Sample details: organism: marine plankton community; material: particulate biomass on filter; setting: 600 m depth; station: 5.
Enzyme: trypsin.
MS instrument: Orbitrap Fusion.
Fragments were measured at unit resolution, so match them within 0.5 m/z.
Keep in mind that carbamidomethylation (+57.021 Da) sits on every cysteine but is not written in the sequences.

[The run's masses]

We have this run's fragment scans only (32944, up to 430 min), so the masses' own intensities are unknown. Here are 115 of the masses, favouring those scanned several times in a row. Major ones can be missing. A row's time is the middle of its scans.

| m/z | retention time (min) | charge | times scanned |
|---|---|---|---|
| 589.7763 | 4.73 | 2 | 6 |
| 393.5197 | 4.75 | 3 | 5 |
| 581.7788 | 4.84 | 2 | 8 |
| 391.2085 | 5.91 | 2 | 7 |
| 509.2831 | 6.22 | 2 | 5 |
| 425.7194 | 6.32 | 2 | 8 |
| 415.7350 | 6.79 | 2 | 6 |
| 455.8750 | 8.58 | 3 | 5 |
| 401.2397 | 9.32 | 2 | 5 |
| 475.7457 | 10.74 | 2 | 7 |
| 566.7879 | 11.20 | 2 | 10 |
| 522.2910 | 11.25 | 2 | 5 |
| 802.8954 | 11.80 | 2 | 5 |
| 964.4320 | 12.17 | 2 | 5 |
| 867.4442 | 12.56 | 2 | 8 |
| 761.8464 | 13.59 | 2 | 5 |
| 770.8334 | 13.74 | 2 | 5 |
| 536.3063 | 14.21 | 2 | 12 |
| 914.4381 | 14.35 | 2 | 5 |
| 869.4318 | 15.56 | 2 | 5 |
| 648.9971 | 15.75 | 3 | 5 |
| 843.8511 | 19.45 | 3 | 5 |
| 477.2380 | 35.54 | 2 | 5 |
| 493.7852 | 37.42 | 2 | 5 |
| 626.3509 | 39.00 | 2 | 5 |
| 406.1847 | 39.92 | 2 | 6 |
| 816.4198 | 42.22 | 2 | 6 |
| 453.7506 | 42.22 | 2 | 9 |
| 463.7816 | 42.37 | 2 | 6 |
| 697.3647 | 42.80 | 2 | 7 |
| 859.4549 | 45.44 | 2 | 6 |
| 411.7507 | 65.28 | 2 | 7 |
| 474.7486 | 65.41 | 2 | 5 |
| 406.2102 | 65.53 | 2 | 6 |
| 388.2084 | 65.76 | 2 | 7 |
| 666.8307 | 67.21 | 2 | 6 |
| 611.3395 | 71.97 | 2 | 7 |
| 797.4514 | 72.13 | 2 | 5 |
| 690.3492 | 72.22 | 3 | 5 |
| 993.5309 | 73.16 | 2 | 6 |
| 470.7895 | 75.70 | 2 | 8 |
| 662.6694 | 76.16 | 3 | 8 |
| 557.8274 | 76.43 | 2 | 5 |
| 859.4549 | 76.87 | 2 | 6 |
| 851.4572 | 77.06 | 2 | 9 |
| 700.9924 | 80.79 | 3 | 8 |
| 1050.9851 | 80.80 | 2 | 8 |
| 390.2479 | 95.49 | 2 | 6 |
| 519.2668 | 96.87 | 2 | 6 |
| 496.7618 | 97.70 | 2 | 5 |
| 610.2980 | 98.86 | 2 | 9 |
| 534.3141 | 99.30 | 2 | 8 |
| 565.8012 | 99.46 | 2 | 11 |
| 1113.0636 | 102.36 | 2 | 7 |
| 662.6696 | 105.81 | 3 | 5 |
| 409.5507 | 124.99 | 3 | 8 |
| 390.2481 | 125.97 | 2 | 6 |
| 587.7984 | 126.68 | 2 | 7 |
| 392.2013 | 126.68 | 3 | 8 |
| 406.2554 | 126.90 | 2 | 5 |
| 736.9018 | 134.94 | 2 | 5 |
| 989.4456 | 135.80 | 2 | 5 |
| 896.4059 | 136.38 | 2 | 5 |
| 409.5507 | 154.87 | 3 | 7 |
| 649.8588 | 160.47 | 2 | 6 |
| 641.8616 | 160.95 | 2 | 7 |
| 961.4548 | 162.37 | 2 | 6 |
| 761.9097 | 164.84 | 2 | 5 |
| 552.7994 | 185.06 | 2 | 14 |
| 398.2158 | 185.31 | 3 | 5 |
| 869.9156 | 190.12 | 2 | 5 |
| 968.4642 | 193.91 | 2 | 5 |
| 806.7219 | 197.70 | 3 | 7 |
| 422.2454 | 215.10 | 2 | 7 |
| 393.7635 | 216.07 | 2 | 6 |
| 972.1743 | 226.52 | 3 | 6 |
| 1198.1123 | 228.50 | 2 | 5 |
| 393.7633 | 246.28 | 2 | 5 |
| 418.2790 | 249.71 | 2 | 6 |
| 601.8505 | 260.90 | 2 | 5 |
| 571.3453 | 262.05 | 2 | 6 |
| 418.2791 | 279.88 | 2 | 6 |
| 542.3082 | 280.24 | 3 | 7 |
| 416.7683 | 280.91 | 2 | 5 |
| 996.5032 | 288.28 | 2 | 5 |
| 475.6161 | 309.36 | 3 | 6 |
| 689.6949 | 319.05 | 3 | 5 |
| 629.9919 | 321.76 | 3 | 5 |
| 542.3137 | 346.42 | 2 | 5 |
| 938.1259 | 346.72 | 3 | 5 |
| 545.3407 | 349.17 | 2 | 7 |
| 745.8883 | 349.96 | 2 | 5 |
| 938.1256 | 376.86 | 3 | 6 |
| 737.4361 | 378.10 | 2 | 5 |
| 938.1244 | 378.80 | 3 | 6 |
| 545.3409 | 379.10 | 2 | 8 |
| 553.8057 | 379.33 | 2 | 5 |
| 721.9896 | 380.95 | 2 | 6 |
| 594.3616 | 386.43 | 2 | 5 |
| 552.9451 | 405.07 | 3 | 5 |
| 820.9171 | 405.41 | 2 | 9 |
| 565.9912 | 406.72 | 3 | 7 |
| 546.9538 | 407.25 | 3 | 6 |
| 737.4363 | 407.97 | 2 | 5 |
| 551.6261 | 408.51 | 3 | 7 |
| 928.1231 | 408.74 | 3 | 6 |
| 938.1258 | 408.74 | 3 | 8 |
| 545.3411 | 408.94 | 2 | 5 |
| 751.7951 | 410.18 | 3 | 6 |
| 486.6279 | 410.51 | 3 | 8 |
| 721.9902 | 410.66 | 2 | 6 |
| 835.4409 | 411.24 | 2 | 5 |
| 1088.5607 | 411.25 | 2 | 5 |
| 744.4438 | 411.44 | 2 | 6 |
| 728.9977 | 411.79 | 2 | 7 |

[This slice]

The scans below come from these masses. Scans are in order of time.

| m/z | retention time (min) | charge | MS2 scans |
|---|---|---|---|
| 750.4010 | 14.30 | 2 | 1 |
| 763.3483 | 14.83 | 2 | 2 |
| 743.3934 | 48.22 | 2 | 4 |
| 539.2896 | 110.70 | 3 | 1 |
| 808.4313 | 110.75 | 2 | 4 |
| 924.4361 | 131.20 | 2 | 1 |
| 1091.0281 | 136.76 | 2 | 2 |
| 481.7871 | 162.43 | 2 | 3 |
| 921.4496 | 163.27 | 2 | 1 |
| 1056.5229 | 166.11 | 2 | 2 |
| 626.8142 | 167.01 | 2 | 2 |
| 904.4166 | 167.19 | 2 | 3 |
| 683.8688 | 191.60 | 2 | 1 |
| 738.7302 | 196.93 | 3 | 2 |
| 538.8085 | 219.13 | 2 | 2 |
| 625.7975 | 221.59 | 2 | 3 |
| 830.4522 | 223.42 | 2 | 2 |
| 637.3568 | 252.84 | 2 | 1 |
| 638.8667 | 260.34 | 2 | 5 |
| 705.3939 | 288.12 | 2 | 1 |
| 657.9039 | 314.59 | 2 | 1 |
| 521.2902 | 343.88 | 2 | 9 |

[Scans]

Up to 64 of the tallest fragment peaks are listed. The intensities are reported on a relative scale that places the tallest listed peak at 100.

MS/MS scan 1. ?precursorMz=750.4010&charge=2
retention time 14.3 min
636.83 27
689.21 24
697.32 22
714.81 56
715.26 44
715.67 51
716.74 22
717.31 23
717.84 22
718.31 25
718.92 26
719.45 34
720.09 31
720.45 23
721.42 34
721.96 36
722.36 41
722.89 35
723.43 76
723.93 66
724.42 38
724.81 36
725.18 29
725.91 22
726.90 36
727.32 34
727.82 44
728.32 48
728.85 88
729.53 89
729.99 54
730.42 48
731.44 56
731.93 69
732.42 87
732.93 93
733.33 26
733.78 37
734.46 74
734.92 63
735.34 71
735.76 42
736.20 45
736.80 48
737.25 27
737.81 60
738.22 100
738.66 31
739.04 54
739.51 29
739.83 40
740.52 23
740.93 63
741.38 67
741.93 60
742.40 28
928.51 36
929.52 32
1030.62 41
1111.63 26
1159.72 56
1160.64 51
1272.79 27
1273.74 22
Peak labels: y9+ at 1030.62, y10+ at 1159.72, y11+ at 1272.79, y11++ at 636.83, b10+ at 1111.63, precursor-H2O++ at 741.38, y10+ M+1 at 1160.64, y11+ M+1 at 1273.74
Likeliest peptide: NLLEAQEEIAELK (0.65)

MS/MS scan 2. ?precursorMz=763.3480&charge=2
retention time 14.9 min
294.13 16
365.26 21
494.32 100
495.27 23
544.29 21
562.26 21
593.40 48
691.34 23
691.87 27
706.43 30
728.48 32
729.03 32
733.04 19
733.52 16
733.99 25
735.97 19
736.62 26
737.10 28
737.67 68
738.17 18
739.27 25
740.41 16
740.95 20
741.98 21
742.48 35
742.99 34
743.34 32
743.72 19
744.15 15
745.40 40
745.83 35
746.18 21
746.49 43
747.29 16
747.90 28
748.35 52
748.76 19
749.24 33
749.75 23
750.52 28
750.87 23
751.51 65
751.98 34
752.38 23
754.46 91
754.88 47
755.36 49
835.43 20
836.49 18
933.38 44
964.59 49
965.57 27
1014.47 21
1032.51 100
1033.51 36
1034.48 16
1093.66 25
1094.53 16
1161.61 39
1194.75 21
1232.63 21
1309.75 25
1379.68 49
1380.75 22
Peak labels: y2+ at 294.13, y3+ at 365.26, y4+ at 494.32, y5+ at 593.40, y6+ at 706.43, y7+ at 835.43, y8+ at 964.59, y9+ at 1093.66, y10+ at 1194.75, y11+ at 1309.75, b5+ at 562.26, b6+ at 691.34, b8+ at 933.38, b9+ at 1032.51, b10+ at 1161.61, b11+ at 1232.63, b12+ at 1379.68, b5-H2O+ at 544.29, b9-H2O+ at 1014.47, precursor-H2O++ at 754.46, y4+ M+1 at 495.27, y8+ M+1 at 965.57, b9+ M+1 at 1033.51, y9+ M+1 at 1094.53, b12+ M+1 at 1380.75
Likeliest peptide: DTDTEEELVEAFK (0.99)

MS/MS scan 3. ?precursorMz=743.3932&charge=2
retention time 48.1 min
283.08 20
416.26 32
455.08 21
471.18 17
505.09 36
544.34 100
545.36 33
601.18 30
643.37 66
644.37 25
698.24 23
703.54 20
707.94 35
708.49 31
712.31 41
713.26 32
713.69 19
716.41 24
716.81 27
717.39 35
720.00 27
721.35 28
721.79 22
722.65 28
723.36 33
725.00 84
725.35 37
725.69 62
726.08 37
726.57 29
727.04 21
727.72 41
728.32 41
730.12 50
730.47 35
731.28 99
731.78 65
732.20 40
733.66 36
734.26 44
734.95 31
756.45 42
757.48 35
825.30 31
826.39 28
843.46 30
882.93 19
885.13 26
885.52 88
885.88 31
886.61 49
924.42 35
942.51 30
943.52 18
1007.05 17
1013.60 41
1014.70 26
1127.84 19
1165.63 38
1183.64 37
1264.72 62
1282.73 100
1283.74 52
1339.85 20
Peak labels: y4+ at 416.26, y5+ at 544.34, y6+ at 643.37, y7+ at 756.45, y8+ at 885.52, y9+ at 1013.60, b5+ at 601.18, b7+ at 843.46, b8+ at 942.51, b10+ at 1183.64, b11+ at 1282.73, b4-H2O+ at 455.08, b6-H2O+ at 712.31, b7-H2O+ at 825.30, b8-H2O+ at 924.42, precursor-H2O++ at 734.26, y5+ M+1 at 545.36, y6+ M+1 at 644.37, b8+ M+1 at 943.52, y9+ M+1 at 1014.70, b11+ M+1 at 1283.74
Likeliest peptide: EDDLQEIVQLVGK (0.99)

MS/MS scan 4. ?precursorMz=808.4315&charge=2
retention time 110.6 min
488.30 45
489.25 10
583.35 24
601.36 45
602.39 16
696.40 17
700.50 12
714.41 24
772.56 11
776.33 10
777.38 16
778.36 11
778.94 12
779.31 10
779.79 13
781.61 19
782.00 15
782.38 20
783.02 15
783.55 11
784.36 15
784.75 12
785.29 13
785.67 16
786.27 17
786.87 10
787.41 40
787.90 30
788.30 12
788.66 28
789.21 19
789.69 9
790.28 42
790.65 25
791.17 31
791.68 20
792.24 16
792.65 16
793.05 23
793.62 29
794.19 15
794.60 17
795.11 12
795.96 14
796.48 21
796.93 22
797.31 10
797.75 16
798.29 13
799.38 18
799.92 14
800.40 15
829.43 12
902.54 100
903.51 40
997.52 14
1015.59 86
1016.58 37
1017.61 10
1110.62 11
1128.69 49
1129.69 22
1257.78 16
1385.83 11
Peak labels: y4+ at 488.30, y6+ at 700.50, y7+ at 787.41, y8+ at 902.54, y9+ at 1015.59, y10+ at 1128.69, y11+ at 1257.78, y13+ at 1385.83, b7+ at 714.41, b8+ at 829.43, b7-H2O+ at 696.40, b10-H2O+ at 997.52, b11-H2O+ at 1110.62, b6-H2O+ or y5-H2O+ at 583.35, y5+ or b6+ at 601.36, precursor-H2O++ at 799.38, y4+ M+1 at 489.25, y8+ M+1 at 903.51, y9+ M+1 at 1016.58, y10+ M+1 at 1129.69
Likeliest peptide: TEGAELIDSVLDVVR (0.99)

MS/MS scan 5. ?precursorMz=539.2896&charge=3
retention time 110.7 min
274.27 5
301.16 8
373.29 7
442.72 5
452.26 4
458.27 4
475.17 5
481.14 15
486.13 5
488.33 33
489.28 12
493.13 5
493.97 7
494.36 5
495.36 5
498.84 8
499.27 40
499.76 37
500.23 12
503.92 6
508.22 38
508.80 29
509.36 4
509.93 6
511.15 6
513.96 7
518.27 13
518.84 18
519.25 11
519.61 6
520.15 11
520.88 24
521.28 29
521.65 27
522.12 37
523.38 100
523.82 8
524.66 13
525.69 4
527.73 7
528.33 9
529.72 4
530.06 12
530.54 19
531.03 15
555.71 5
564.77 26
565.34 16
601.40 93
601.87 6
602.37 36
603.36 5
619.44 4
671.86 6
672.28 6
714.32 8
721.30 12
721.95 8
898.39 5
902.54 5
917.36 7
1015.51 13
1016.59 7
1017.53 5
Same neutral mass as scan 4, at another charge and at about the same time. The peaks in common include that scan's b7+, y4+ and y8+.
Peak labels: y2+ at 274.27, y3+ at 373.29, y4+ at 488.33, y5+ at 601.40, y8+ at 902.54, b7+ at 714.32, b13++ at 671.86, b14++ at 721.30, y5++ or b6++ at 301.16, b10-H2O++ or y9-H2O++ at 499.27, b10++ or y9++ at 508.22, b11++ or y10++ at 564.77, b10+ or y9+ at 1015.51, y4+ M+1 at 489.28
Likeliest peptide: TEGAELIDSVLDVVR (0.75)

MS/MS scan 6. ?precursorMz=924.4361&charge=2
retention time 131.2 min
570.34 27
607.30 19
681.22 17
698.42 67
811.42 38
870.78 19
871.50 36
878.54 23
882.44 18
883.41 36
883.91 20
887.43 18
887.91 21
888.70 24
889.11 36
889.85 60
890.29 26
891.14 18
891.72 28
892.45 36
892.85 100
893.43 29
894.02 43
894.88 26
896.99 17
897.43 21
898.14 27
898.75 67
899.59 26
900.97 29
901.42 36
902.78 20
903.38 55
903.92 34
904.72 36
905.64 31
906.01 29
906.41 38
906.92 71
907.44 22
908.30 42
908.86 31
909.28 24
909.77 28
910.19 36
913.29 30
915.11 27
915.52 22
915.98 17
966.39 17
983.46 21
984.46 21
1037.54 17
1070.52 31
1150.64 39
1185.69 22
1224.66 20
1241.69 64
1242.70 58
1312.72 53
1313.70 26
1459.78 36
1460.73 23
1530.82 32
Peak labels: y4+ at 570.34, y5+ at 698.42, y6+ at 811.42, y7+ at 882.44, y8+ at 983.46, y9+ at 1070.52, y11+ at 1241.69, y12+ at 1312.72, y13+ at 1459.78, y14+ at 1530.82, b6+ at 607.30, b10+ at 966.39, b11+ at 1037.54, b12+ at 1150.64, y11-NH3+ at 1224.66, precursor-H2O++ at 915.52, y11+ M+1 at 1242.70, y12+ M+1 at 1313.70, y13+ M+1 at 1460.73
Likeliest peptide: M(+15.99)AVAFAGNSTAIQEM(+15.99)FK (0.75); or MAVSFAGNSTAIQEM(+15.99)FK (0.20)
The evidence is split between these peptides.

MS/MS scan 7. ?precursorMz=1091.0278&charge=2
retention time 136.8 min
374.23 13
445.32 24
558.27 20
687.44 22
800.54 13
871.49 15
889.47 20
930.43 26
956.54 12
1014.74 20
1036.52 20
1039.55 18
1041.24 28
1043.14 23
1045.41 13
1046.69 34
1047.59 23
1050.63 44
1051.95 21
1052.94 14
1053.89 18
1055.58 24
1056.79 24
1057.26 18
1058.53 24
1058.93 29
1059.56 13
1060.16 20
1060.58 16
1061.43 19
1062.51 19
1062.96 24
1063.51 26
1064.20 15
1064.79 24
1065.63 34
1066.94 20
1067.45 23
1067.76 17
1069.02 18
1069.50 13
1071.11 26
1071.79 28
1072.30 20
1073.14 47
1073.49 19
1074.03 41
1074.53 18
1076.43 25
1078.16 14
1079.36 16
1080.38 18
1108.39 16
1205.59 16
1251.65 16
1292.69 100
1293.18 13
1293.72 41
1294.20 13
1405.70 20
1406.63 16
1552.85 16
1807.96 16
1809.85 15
Peak labels: y3+ at 374.23, y4+ at 445.32, y5+ at 558.27, y6+ at 687.44, y8+ at 930.43, y9+ at 1058.53, y10+ at 1205.59, y11+ at 1292.69, y12+ at 1405.70, y13+ at 1552.85, b8+ at 889.47, b11+ at 1251.65, b16+ at 1807.96, b8-H2O+ at 871.49, y12+ M+1 at 1406.63
Likeliest peptide: LASLEDFISM(+15.99)QNEELAAQR (0.99)

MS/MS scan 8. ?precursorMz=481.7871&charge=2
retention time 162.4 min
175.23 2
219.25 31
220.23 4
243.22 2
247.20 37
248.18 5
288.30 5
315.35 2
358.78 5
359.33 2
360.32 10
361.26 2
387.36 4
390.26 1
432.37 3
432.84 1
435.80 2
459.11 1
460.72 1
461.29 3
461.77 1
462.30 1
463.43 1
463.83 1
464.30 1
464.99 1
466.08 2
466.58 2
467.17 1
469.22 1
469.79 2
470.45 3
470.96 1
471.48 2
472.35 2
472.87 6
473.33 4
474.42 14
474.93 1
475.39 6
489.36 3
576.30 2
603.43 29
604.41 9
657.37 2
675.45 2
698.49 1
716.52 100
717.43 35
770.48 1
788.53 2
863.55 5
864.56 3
Peak labels: y1+ at 175.23, y2+ at 288.30, y3+ at 387.36, y4+ at 474.42, y5+ at 603.43, y6+ at 716.52, y6++ at 358.78, y7+ at 863.55, y7++ at 432.37, b2+ at 247.20, b3+ at 360.32, b4+ at 489.36, a2+ at 219.25, a4+ at 461.29, precursor-H2O++ at 472.87, b3+ M+1 at 361.26, y5+ M+1 at 604.41, y6+ M+1 at 717.43, y7+ M+1 at 864.56
Likeliest peptide: VFLESVIR (0.99)

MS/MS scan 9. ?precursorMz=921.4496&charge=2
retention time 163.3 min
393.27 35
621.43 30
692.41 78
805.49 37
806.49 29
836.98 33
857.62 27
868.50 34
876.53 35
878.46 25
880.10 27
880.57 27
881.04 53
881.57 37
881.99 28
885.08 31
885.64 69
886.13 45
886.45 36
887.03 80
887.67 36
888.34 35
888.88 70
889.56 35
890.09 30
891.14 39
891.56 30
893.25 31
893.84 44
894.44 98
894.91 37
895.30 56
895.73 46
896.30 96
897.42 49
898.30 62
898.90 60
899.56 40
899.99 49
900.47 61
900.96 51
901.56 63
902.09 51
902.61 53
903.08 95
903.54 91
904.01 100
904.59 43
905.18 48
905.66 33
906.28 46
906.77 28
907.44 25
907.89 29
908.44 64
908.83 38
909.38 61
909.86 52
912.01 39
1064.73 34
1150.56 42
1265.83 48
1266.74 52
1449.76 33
Peak labels: y3+ at 393.27, y5+ at 621.43, y6+ at 692.41, y7+ at 805.49, y8+ at 876.53, y10+ at 1064.73, y12+ at 1265.83, y16++ at 886.13, b11+ at 1150.56, b14+ at 1449.76
Likeliest peptide: AVCM(+15.99)VSNSTAIAEVFAR (0.90)

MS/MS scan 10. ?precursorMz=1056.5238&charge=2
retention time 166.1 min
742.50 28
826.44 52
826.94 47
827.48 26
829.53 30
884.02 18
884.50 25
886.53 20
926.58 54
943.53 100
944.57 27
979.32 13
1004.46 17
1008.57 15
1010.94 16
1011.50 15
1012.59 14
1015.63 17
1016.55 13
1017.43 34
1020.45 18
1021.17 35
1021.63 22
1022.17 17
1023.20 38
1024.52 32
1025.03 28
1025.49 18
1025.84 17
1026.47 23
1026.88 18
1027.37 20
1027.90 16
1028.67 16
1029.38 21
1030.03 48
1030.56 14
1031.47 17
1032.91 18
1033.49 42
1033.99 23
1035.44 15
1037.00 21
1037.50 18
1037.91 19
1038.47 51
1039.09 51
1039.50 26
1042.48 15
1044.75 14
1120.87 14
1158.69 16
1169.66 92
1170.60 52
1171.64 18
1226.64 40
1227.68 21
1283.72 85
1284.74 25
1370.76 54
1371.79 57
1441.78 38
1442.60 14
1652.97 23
Peak labels: y6+ at 742.50, y7+ at 829.53, y9+ at 943.53, y10+ at 1042.48, y12+ at 1226.64, b12+ at 1169.66, b14+ at 1283.72, b15+ at 1370.76, y8+ or b9+ at 886.53, y9+ M+1 at 944.57, b12+ M+1 at 1170.60, y12+ M+1 at 1227.68, b14+ M+1 at 1284.74, b15+ M+1 at 1371.79
Likeliest peptide: TAEAPLSDTLAVGGSVAYFSR (0.35)

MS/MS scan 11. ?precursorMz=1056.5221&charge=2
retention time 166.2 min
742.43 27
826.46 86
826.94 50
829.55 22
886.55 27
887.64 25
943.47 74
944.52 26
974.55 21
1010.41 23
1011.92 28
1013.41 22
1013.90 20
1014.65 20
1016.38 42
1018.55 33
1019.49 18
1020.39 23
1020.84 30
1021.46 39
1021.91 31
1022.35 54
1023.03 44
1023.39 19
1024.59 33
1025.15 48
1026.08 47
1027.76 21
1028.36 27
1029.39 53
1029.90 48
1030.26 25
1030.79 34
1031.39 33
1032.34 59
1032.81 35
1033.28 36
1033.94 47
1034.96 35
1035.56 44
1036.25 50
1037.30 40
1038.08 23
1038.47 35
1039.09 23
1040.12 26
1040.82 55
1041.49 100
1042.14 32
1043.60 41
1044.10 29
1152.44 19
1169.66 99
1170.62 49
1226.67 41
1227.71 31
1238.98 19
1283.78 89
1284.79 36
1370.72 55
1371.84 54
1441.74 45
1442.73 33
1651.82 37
Peak labels: y6+ at 742.43, y7+ at 829.55, y9+ at 943.47, y12+ at 1226.67, y14+ at 1442.73, b12+ at 1169.66, b14+ at 1283.78, b15+ at 1370.72, y8+ or b9+ at 886.55, y9+ M+1 at 944.52, b12+ M+1 at 1170.62, y12+ M+1 at 1227.71, b14+ M+1 at 1284.79, b15+ M+1 at 1371.84
Likeliest peptide: TAEAPLSDTLAVGGSVAYFSR (0.35)

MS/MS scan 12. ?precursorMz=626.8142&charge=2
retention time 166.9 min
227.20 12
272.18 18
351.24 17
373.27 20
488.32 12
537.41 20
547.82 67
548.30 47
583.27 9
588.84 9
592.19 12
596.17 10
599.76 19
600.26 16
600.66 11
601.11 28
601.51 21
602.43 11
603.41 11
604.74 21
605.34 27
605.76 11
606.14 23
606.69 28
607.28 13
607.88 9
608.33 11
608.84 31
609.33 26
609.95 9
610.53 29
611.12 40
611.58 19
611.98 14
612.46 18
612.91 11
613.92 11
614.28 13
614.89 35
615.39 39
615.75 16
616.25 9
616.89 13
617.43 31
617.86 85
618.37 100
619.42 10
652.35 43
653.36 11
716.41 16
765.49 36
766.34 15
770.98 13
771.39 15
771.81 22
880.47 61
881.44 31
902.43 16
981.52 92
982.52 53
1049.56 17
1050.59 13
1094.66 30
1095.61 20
Peak labels: y3+ at 351.24, y4+ at 537.41, y5+ at 652.35, y6+ at 765.49, y7+ at 880.47, y8+ at 981.52, y9+ at 1094.66, y9++ at 547.82, b3+ at 272.18, b4+ at 373.27, b5+ at 488.32, b6+ at 601.51, b7+ at 716.41, b8+ at 902.43, b9+ at 1049.56, b6-H2O+ or y10++ at 583.27, precursor-H2O++ at 617.86, y5+ M+1 at 653.36, y6+ M+1 at 766.34, y7+ M+1 at 881.44, y8+ M+1 at 982.52, b9+ M+1 at 1050.59, y9+ M+1 at 1095.61
Likeliest peptide: SALTDLDWFGK (0.99)

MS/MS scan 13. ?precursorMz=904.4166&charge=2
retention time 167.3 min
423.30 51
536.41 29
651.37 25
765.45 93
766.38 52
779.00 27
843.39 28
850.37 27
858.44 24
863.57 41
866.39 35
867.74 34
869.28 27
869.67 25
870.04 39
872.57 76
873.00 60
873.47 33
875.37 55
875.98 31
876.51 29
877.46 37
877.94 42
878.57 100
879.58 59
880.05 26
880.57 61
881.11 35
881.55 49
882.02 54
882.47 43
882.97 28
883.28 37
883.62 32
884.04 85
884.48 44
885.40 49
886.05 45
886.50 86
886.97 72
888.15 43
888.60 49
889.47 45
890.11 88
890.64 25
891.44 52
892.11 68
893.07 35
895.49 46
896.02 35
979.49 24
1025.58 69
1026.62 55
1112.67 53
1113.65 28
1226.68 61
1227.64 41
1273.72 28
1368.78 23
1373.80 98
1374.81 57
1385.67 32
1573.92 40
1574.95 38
Peak labels: y3+ at 423.30, y4+ at 536.41, y5+ at 651.37, y6+ at 765.45, y7+ at 878.57, y8+ at 1025.58, y9+ at 1112.67, y10+ at 1226.68, y11+ at 1373.80, y13+ at 1573.92, b12+ at 1385.67, b12-NH3+ at 1368.78, precursor-H2O++ at 895.49, y6+ M+1 at 766.38, y7+ M+1 at 879.58, y8+ M+1 at 1026.62, y9+ M+1 at 1113.65, y10+ M+1 at 1227.64, y11+ M+1 at 1374.81, y13+ M+1 at 1574.95
Likeliest peptide: SM(+15.99)SIM(+15.99)NSFINDIFEK (0.99)

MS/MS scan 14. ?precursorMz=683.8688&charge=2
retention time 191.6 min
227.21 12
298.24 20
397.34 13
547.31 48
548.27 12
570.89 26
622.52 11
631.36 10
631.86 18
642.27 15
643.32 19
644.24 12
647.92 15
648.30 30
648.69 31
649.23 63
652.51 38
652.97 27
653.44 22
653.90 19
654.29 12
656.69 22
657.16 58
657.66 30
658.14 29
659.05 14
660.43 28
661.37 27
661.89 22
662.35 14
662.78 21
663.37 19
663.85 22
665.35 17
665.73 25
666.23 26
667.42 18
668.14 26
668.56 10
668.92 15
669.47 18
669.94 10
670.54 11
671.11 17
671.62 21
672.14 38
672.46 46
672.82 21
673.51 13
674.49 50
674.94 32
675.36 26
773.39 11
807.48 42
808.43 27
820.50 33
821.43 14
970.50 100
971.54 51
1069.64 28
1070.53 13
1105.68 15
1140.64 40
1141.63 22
Peak labels: y5+ at 547.31, y6+ at 660.43, y7+ at 807.48, y8+ at 970.50, y9+ at 1069.64, y10+ at 1140.64, y10++ at 570.89, b2+ at 227.21, b3+ at 298.24, b4+ at 397.34, b7+ at 820.50, a10+ at 1105.68, precursor-H2O++ at 674.94, y5+ M+1 at 548.27, y7+ M+1 at 808.43, b7+ M+1 at 821.43, y8+ M+1 at 971.54, y9+ M+1 at 1070.53, y10+ M+1 at 1141.63
Likeliest peptide: LLAVYM(+15.99)LPESSK (0.99)

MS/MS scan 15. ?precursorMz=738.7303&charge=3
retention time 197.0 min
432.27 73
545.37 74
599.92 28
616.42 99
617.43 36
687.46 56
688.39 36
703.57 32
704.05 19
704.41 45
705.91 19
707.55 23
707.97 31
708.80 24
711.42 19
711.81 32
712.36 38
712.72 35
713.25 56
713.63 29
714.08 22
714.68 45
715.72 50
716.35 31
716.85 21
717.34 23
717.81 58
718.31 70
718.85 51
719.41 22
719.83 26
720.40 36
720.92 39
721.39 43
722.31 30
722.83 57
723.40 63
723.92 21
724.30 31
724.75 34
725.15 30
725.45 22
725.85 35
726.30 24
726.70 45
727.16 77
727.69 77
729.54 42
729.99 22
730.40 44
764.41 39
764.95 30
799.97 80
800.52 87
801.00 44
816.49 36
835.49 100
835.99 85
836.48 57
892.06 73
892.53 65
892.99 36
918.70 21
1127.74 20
Peak labels: y3+ at 432.27, y4+ at 545.37, y14++ at 764.41, b8+ at 816.49, b11+ at 1127.74, b12++ at 599.92, b17++ at 835.49, b18++ at 892.06
Likeliest peptide: IPSAVGYQPTLASDLGVLQER (0.55)

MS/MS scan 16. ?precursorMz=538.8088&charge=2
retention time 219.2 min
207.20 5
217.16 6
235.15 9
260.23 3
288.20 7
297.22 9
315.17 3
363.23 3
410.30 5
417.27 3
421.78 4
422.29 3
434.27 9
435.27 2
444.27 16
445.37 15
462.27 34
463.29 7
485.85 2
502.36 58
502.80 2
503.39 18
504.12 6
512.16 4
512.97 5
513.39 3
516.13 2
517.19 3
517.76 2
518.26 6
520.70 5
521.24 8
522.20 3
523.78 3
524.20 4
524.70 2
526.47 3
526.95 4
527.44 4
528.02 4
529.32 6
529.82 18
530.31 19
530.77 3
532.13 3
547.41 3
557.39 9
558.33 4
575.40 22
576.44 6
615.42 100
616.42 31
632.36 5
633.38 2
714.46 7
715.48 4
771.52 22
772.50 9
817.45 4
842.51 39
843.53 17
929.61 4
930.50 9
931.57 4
Peak labels: y5+ at 502.36, y6+ at 615.42, y7+ at 714.46, y8+ at 842.51, y9+ at 929.61, b2+ at 235.15, b3+ at 363.23, b4+ at 462.27, b5+ at 575.40, b9+ at 930.50, b2-H2O+ at 217.16, b4-H2O+ at 444.27, b5-H2O+ at 557.39, b7-NH3+ at 771.52, a2+ at 207.20, a4+ at 434.27, precursor-H2O++ at 529.82, b4+ M+1 at 463.29, b5+ M+1 at 576.44, y6+ M+1 at 616.42, y7+ M+1 at 715.48, b7-NH3+ M+1 at 772.50, y8+ M+1 at 843.53, b9+ M+1 at 931.57
Likeliest peptide: FSQVLNVAAK (0.85)

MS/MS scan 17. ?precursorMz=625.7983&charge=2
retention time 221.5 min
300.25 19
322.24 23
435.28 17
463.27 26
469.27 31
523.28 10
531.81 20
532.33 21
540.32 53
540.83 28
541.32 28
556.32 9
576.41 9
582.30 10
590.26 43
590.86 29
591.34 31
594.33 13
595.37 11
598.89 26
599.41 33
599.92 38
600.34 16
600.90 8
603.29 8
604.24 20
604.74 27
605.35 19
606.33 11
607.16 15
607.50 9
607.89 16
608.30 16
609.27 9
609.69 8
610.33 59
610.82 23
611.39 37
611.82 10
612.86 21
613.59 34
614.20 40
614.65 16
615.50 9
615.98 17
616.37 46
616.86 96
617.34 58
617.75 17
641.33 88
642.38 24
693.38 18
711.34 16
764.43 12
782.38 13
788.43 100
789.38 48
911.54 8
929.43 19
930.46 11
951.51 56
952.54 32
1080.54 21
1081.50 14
Peak labels: y2+ at 322.24, y3+ at 469.27, y4+ at 540.32, y5+ at 641.33, y6+ at 788.43, y7+ at 951.51, y8+ at 1080.54, y8++ at 540.83, y9++ at 576.41, b3+ at 300.25, b4+ at 463.27, b5+ at 610.33, b6+ at 711.34, b7+ at 782.38, b8+ at 929.43, y4-NH3+ at 523.28, b6-H2O+ at 693.38, b7-H2O+ at 764.43, a4+ at 435.28, a5+ at 582.30, precursor-H2O++ at 616.86, y5+ M+1 at 642.38, y6+ M+1 at 789.38, b8+ M+1 at 930.46, y7+ M+1 at 952.54, y8+ M+1 at 1081.50
Likeliest peptide: VAEYFTAM(+15.99)FR (0.99)

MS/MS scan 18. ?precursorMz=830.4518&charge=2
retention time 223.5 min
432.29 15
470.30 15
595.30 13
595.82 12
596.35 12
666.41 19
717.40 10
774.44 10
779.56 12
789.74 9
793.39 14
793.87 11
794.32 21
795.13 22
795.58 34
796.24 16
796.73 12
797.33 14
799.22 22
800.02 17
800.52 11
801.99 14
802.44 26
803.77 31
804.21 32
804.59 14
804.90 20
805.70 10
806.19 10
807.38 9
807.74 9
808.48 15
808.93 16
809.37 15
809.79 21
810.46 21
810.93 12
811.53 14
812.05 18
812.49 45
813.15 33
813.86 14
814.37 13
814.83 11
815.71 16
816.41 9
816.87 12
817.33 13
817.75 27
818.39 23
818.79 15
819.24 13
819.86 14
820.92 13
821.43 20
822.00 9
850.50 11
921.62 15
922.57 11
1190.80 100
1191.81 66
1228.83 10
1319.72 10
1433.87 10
Peak labels: no ion series assigned
Likeliest peptide: unknown

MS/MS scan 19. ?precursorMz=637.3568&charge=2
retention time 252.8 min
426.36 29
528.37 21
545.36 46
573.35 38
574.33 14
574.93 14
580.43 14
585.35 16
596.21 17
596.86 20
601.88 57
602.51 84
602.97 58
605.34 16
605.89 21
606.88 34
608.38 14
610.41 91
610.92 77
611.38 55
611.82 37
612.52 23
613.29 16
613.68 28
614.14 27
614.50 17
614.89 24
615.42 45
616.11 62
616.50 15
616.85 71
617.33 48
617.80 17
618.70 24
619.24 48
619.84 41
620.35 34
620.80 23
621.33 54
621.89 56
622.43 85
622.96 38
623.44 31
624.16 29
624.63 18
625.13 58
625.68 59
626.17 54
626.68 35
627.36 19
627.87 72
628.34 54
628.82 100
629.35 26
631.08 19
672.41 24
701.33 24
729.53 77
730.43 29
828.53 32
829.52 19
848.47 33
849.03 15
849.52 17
Peak labels: y4+ at 426.36, y5+ at 573.35, y6+ at 672.41, y7+ at 729.53, y8+ at 828.53, b5+ at 545.36, b6+ at 602.51, b7+ at 701.33, b8+ at 848.47, b6-NH3+ at 585.35, b5-NH3+ or y10++ at 528.37, precursor-H2O++ at 628.34, y5+ M+1 at 574.33, y7+ M+1 at 730.43, y8+ M+1 at 829.52
Likeliest peptide: FAQVVGVFPGPR (0.99)

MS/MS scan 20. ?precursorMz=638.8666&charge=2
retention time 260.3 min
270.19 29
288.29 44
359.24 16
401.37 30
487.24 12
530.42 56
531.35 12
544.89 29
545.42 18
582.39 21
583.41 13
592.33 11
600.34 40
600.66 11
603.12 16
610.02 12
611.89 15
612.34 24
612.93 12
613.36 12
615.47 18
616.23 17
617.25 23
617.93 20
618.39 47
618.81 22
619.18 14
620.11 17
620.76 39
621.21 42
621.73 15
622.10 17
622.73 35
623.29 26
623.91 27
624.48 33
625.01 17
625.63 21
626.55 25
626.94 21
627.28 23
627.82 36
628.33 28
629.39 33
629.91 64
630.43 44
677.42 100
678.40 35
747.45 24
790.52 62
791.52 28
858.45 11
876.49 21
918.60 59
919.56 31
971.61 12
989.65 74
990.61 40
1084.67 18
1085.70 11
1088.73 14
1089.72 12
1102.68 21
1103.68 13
Peak labels: y2+ at 288.29, y3+ at 401.37, y4+ at 530.42, y5+ at 677.42, y6+ at 790.52, y7+ at 918.60, y8+ at 989.65, y9+ at 1088.73, y9++ at 544.89, b4+ at 359.24, b5+ at 487.24, b6+ at 600.34, b7+ at 747.45, b8+ at 876.49, b10+ at 1102.68, b3-H2O+ at 270.19, b6-H2O+ at 582.39, b8-H2O+ at 858.45, b10-H2O+ at 1084.67, b9-H2O+ or y8-H2O+ at 971.61, precursor-H2O++ at 629.91, y4+ M+1 at 531.35, y5+ M+1 at 678.40, y6+ M+1 at 791.52, y7+ M+1 at 919.56, y8+ M+1 at 990.61, y9+ M+1 at 1089.72, b10+ M+1 at 1103.68
Likeliest peptide: STVAQLFEILR (0.99)

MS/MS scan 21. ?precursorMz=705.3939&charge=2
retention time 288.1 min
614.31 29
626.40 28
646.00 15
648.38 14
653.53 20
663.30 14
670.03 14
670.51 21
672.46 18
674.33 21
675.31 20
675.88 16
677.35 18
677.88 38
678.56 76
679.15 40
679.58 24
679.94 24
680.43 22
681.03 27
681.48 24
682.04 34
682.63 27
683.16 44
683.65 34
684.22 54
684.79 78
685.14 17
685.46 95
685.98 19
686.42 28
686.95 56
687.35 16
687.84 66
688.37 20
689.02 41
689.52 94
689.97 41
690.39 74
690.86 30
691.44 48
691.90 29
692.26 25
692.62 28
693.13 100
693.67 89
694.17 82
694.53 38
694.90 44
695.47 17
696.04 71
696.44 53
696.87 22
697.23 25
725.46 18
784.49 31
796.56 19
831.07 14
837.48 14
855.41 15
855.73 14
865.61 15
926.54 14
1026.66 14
Peak labels: y4+ at 614.31, y5+ at 685.46, y6+ at 784.49, y7+ at 855.41, b7+ at 626.40, b8+ at 725.46, b9+ at 796.56, precursor-H2O++ at 696.44
Likeliest peptide: VALTGLAVAEYFR (0.90)

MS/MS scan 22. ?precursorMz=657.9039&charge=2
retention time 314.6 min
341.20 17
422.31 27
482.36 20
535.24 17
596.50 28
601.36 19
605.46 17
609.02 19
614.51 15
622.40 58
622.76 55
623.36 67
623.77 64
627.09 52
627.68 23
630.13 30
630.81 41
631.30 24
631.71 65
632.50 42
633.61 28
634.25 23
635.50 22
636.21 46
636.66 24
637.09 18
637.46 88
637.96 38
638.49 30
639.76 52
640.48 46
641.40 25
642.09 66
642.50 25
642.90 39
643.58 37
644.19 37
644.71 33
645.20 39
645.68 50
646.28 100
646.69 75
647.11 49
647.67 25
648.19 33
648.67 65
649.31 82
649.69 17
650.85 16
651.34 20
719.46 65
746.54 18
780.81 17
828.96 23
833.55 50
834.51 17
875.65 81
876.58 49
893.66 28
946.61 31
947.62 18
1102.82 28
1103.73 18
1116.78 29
Peak labels: y5+ at 535.24, y7+ at 719.46, y9+ at 875.65, y12+ at 1102.82, b7+ at 596.50, b10+ at 893.66, y4+ or b5-H2O+ at 422.31, precursor-H2O++ at 649.31, y9+ M+1 at 876.58, y12+ M+1 at 1103.73
Likeliest peptide: VLGGLGVAIISTSK (0.90)

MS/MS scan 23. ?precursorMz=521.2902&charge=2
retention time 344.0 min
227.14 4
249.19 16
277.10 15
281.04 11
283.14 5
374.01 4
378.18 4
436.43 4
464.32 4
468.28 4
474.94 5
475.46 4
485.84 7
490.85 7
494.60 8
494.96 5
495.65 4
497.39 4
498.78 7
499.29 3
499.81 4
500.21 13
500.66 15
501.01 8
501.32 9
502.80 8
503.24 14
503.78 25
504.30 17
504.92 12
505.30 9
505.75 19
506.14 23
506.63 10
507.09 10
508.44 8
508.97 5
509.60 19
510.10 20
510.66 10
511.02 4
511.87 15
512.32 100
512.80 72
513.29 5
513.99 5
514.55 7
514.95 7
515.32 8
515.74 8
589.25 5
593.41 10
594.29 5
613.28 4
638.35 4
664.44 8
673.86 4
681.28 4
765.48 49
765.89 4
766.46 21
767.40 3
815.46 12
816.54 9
Peak labels: no ion series assigned
Likeliest peptide: no peptide assigned

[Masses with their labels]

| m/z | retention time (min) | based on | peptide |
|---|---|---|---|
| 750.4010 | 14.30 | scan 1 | NLLEAQEEIAELK (uncertain) |
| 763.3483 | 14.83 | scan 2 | DTDTEEELVEAFK |
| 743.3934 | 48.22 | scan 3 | EDDLQEIVQLVGK |
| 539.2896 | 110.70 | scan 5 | TEGAELIDSVLDVVR (uncertain) |
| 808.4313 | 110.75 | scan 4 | TEGAELIDSVLDVVR |
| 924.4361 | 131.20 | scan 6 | M(+15.99)AVAFAGNSTAIQEM(+15.99)FK (uncertain) |
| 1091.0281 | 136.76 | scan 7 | LASLEDFISM(+15.99)QNEELAAQR |
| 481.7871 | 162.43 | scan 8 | VFLESVIR |
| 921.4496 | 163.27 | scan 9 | AVCM(+15.99)VSNSTAIAEVFAR |
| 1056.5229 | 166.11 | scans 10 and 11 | TAEAPLSDTLAVGGSVAYFSR (only a guess) |
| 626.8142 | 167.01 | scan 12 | SALTDLDWFGK |
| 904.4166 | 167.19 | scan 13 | SM(+15.99)SIM(+15.99)NSFINDIFEK |
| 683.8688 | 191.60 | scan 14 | LLAVYM(+15.99)LPESSK |
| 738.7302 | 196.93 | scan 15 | IPSAVGYQPTLASDLGVLQER (uncertain) |
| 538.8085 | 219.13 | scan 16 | FSQVLNVAAK |
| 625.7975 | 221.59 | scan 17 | VAEYFTAM(+15.99)FR |
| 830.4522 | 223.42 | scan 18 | not assigned |
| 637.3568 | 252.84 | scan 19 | FAQVVGVFPGPR |
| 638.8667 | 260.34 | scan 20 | STVAQLFEILR |
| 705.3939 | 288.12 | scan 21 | VALTGLAVAEYFR |
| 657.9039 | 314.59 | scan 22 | VLGGLGVAIISTSK |
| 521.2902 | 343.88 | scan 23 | not assigned |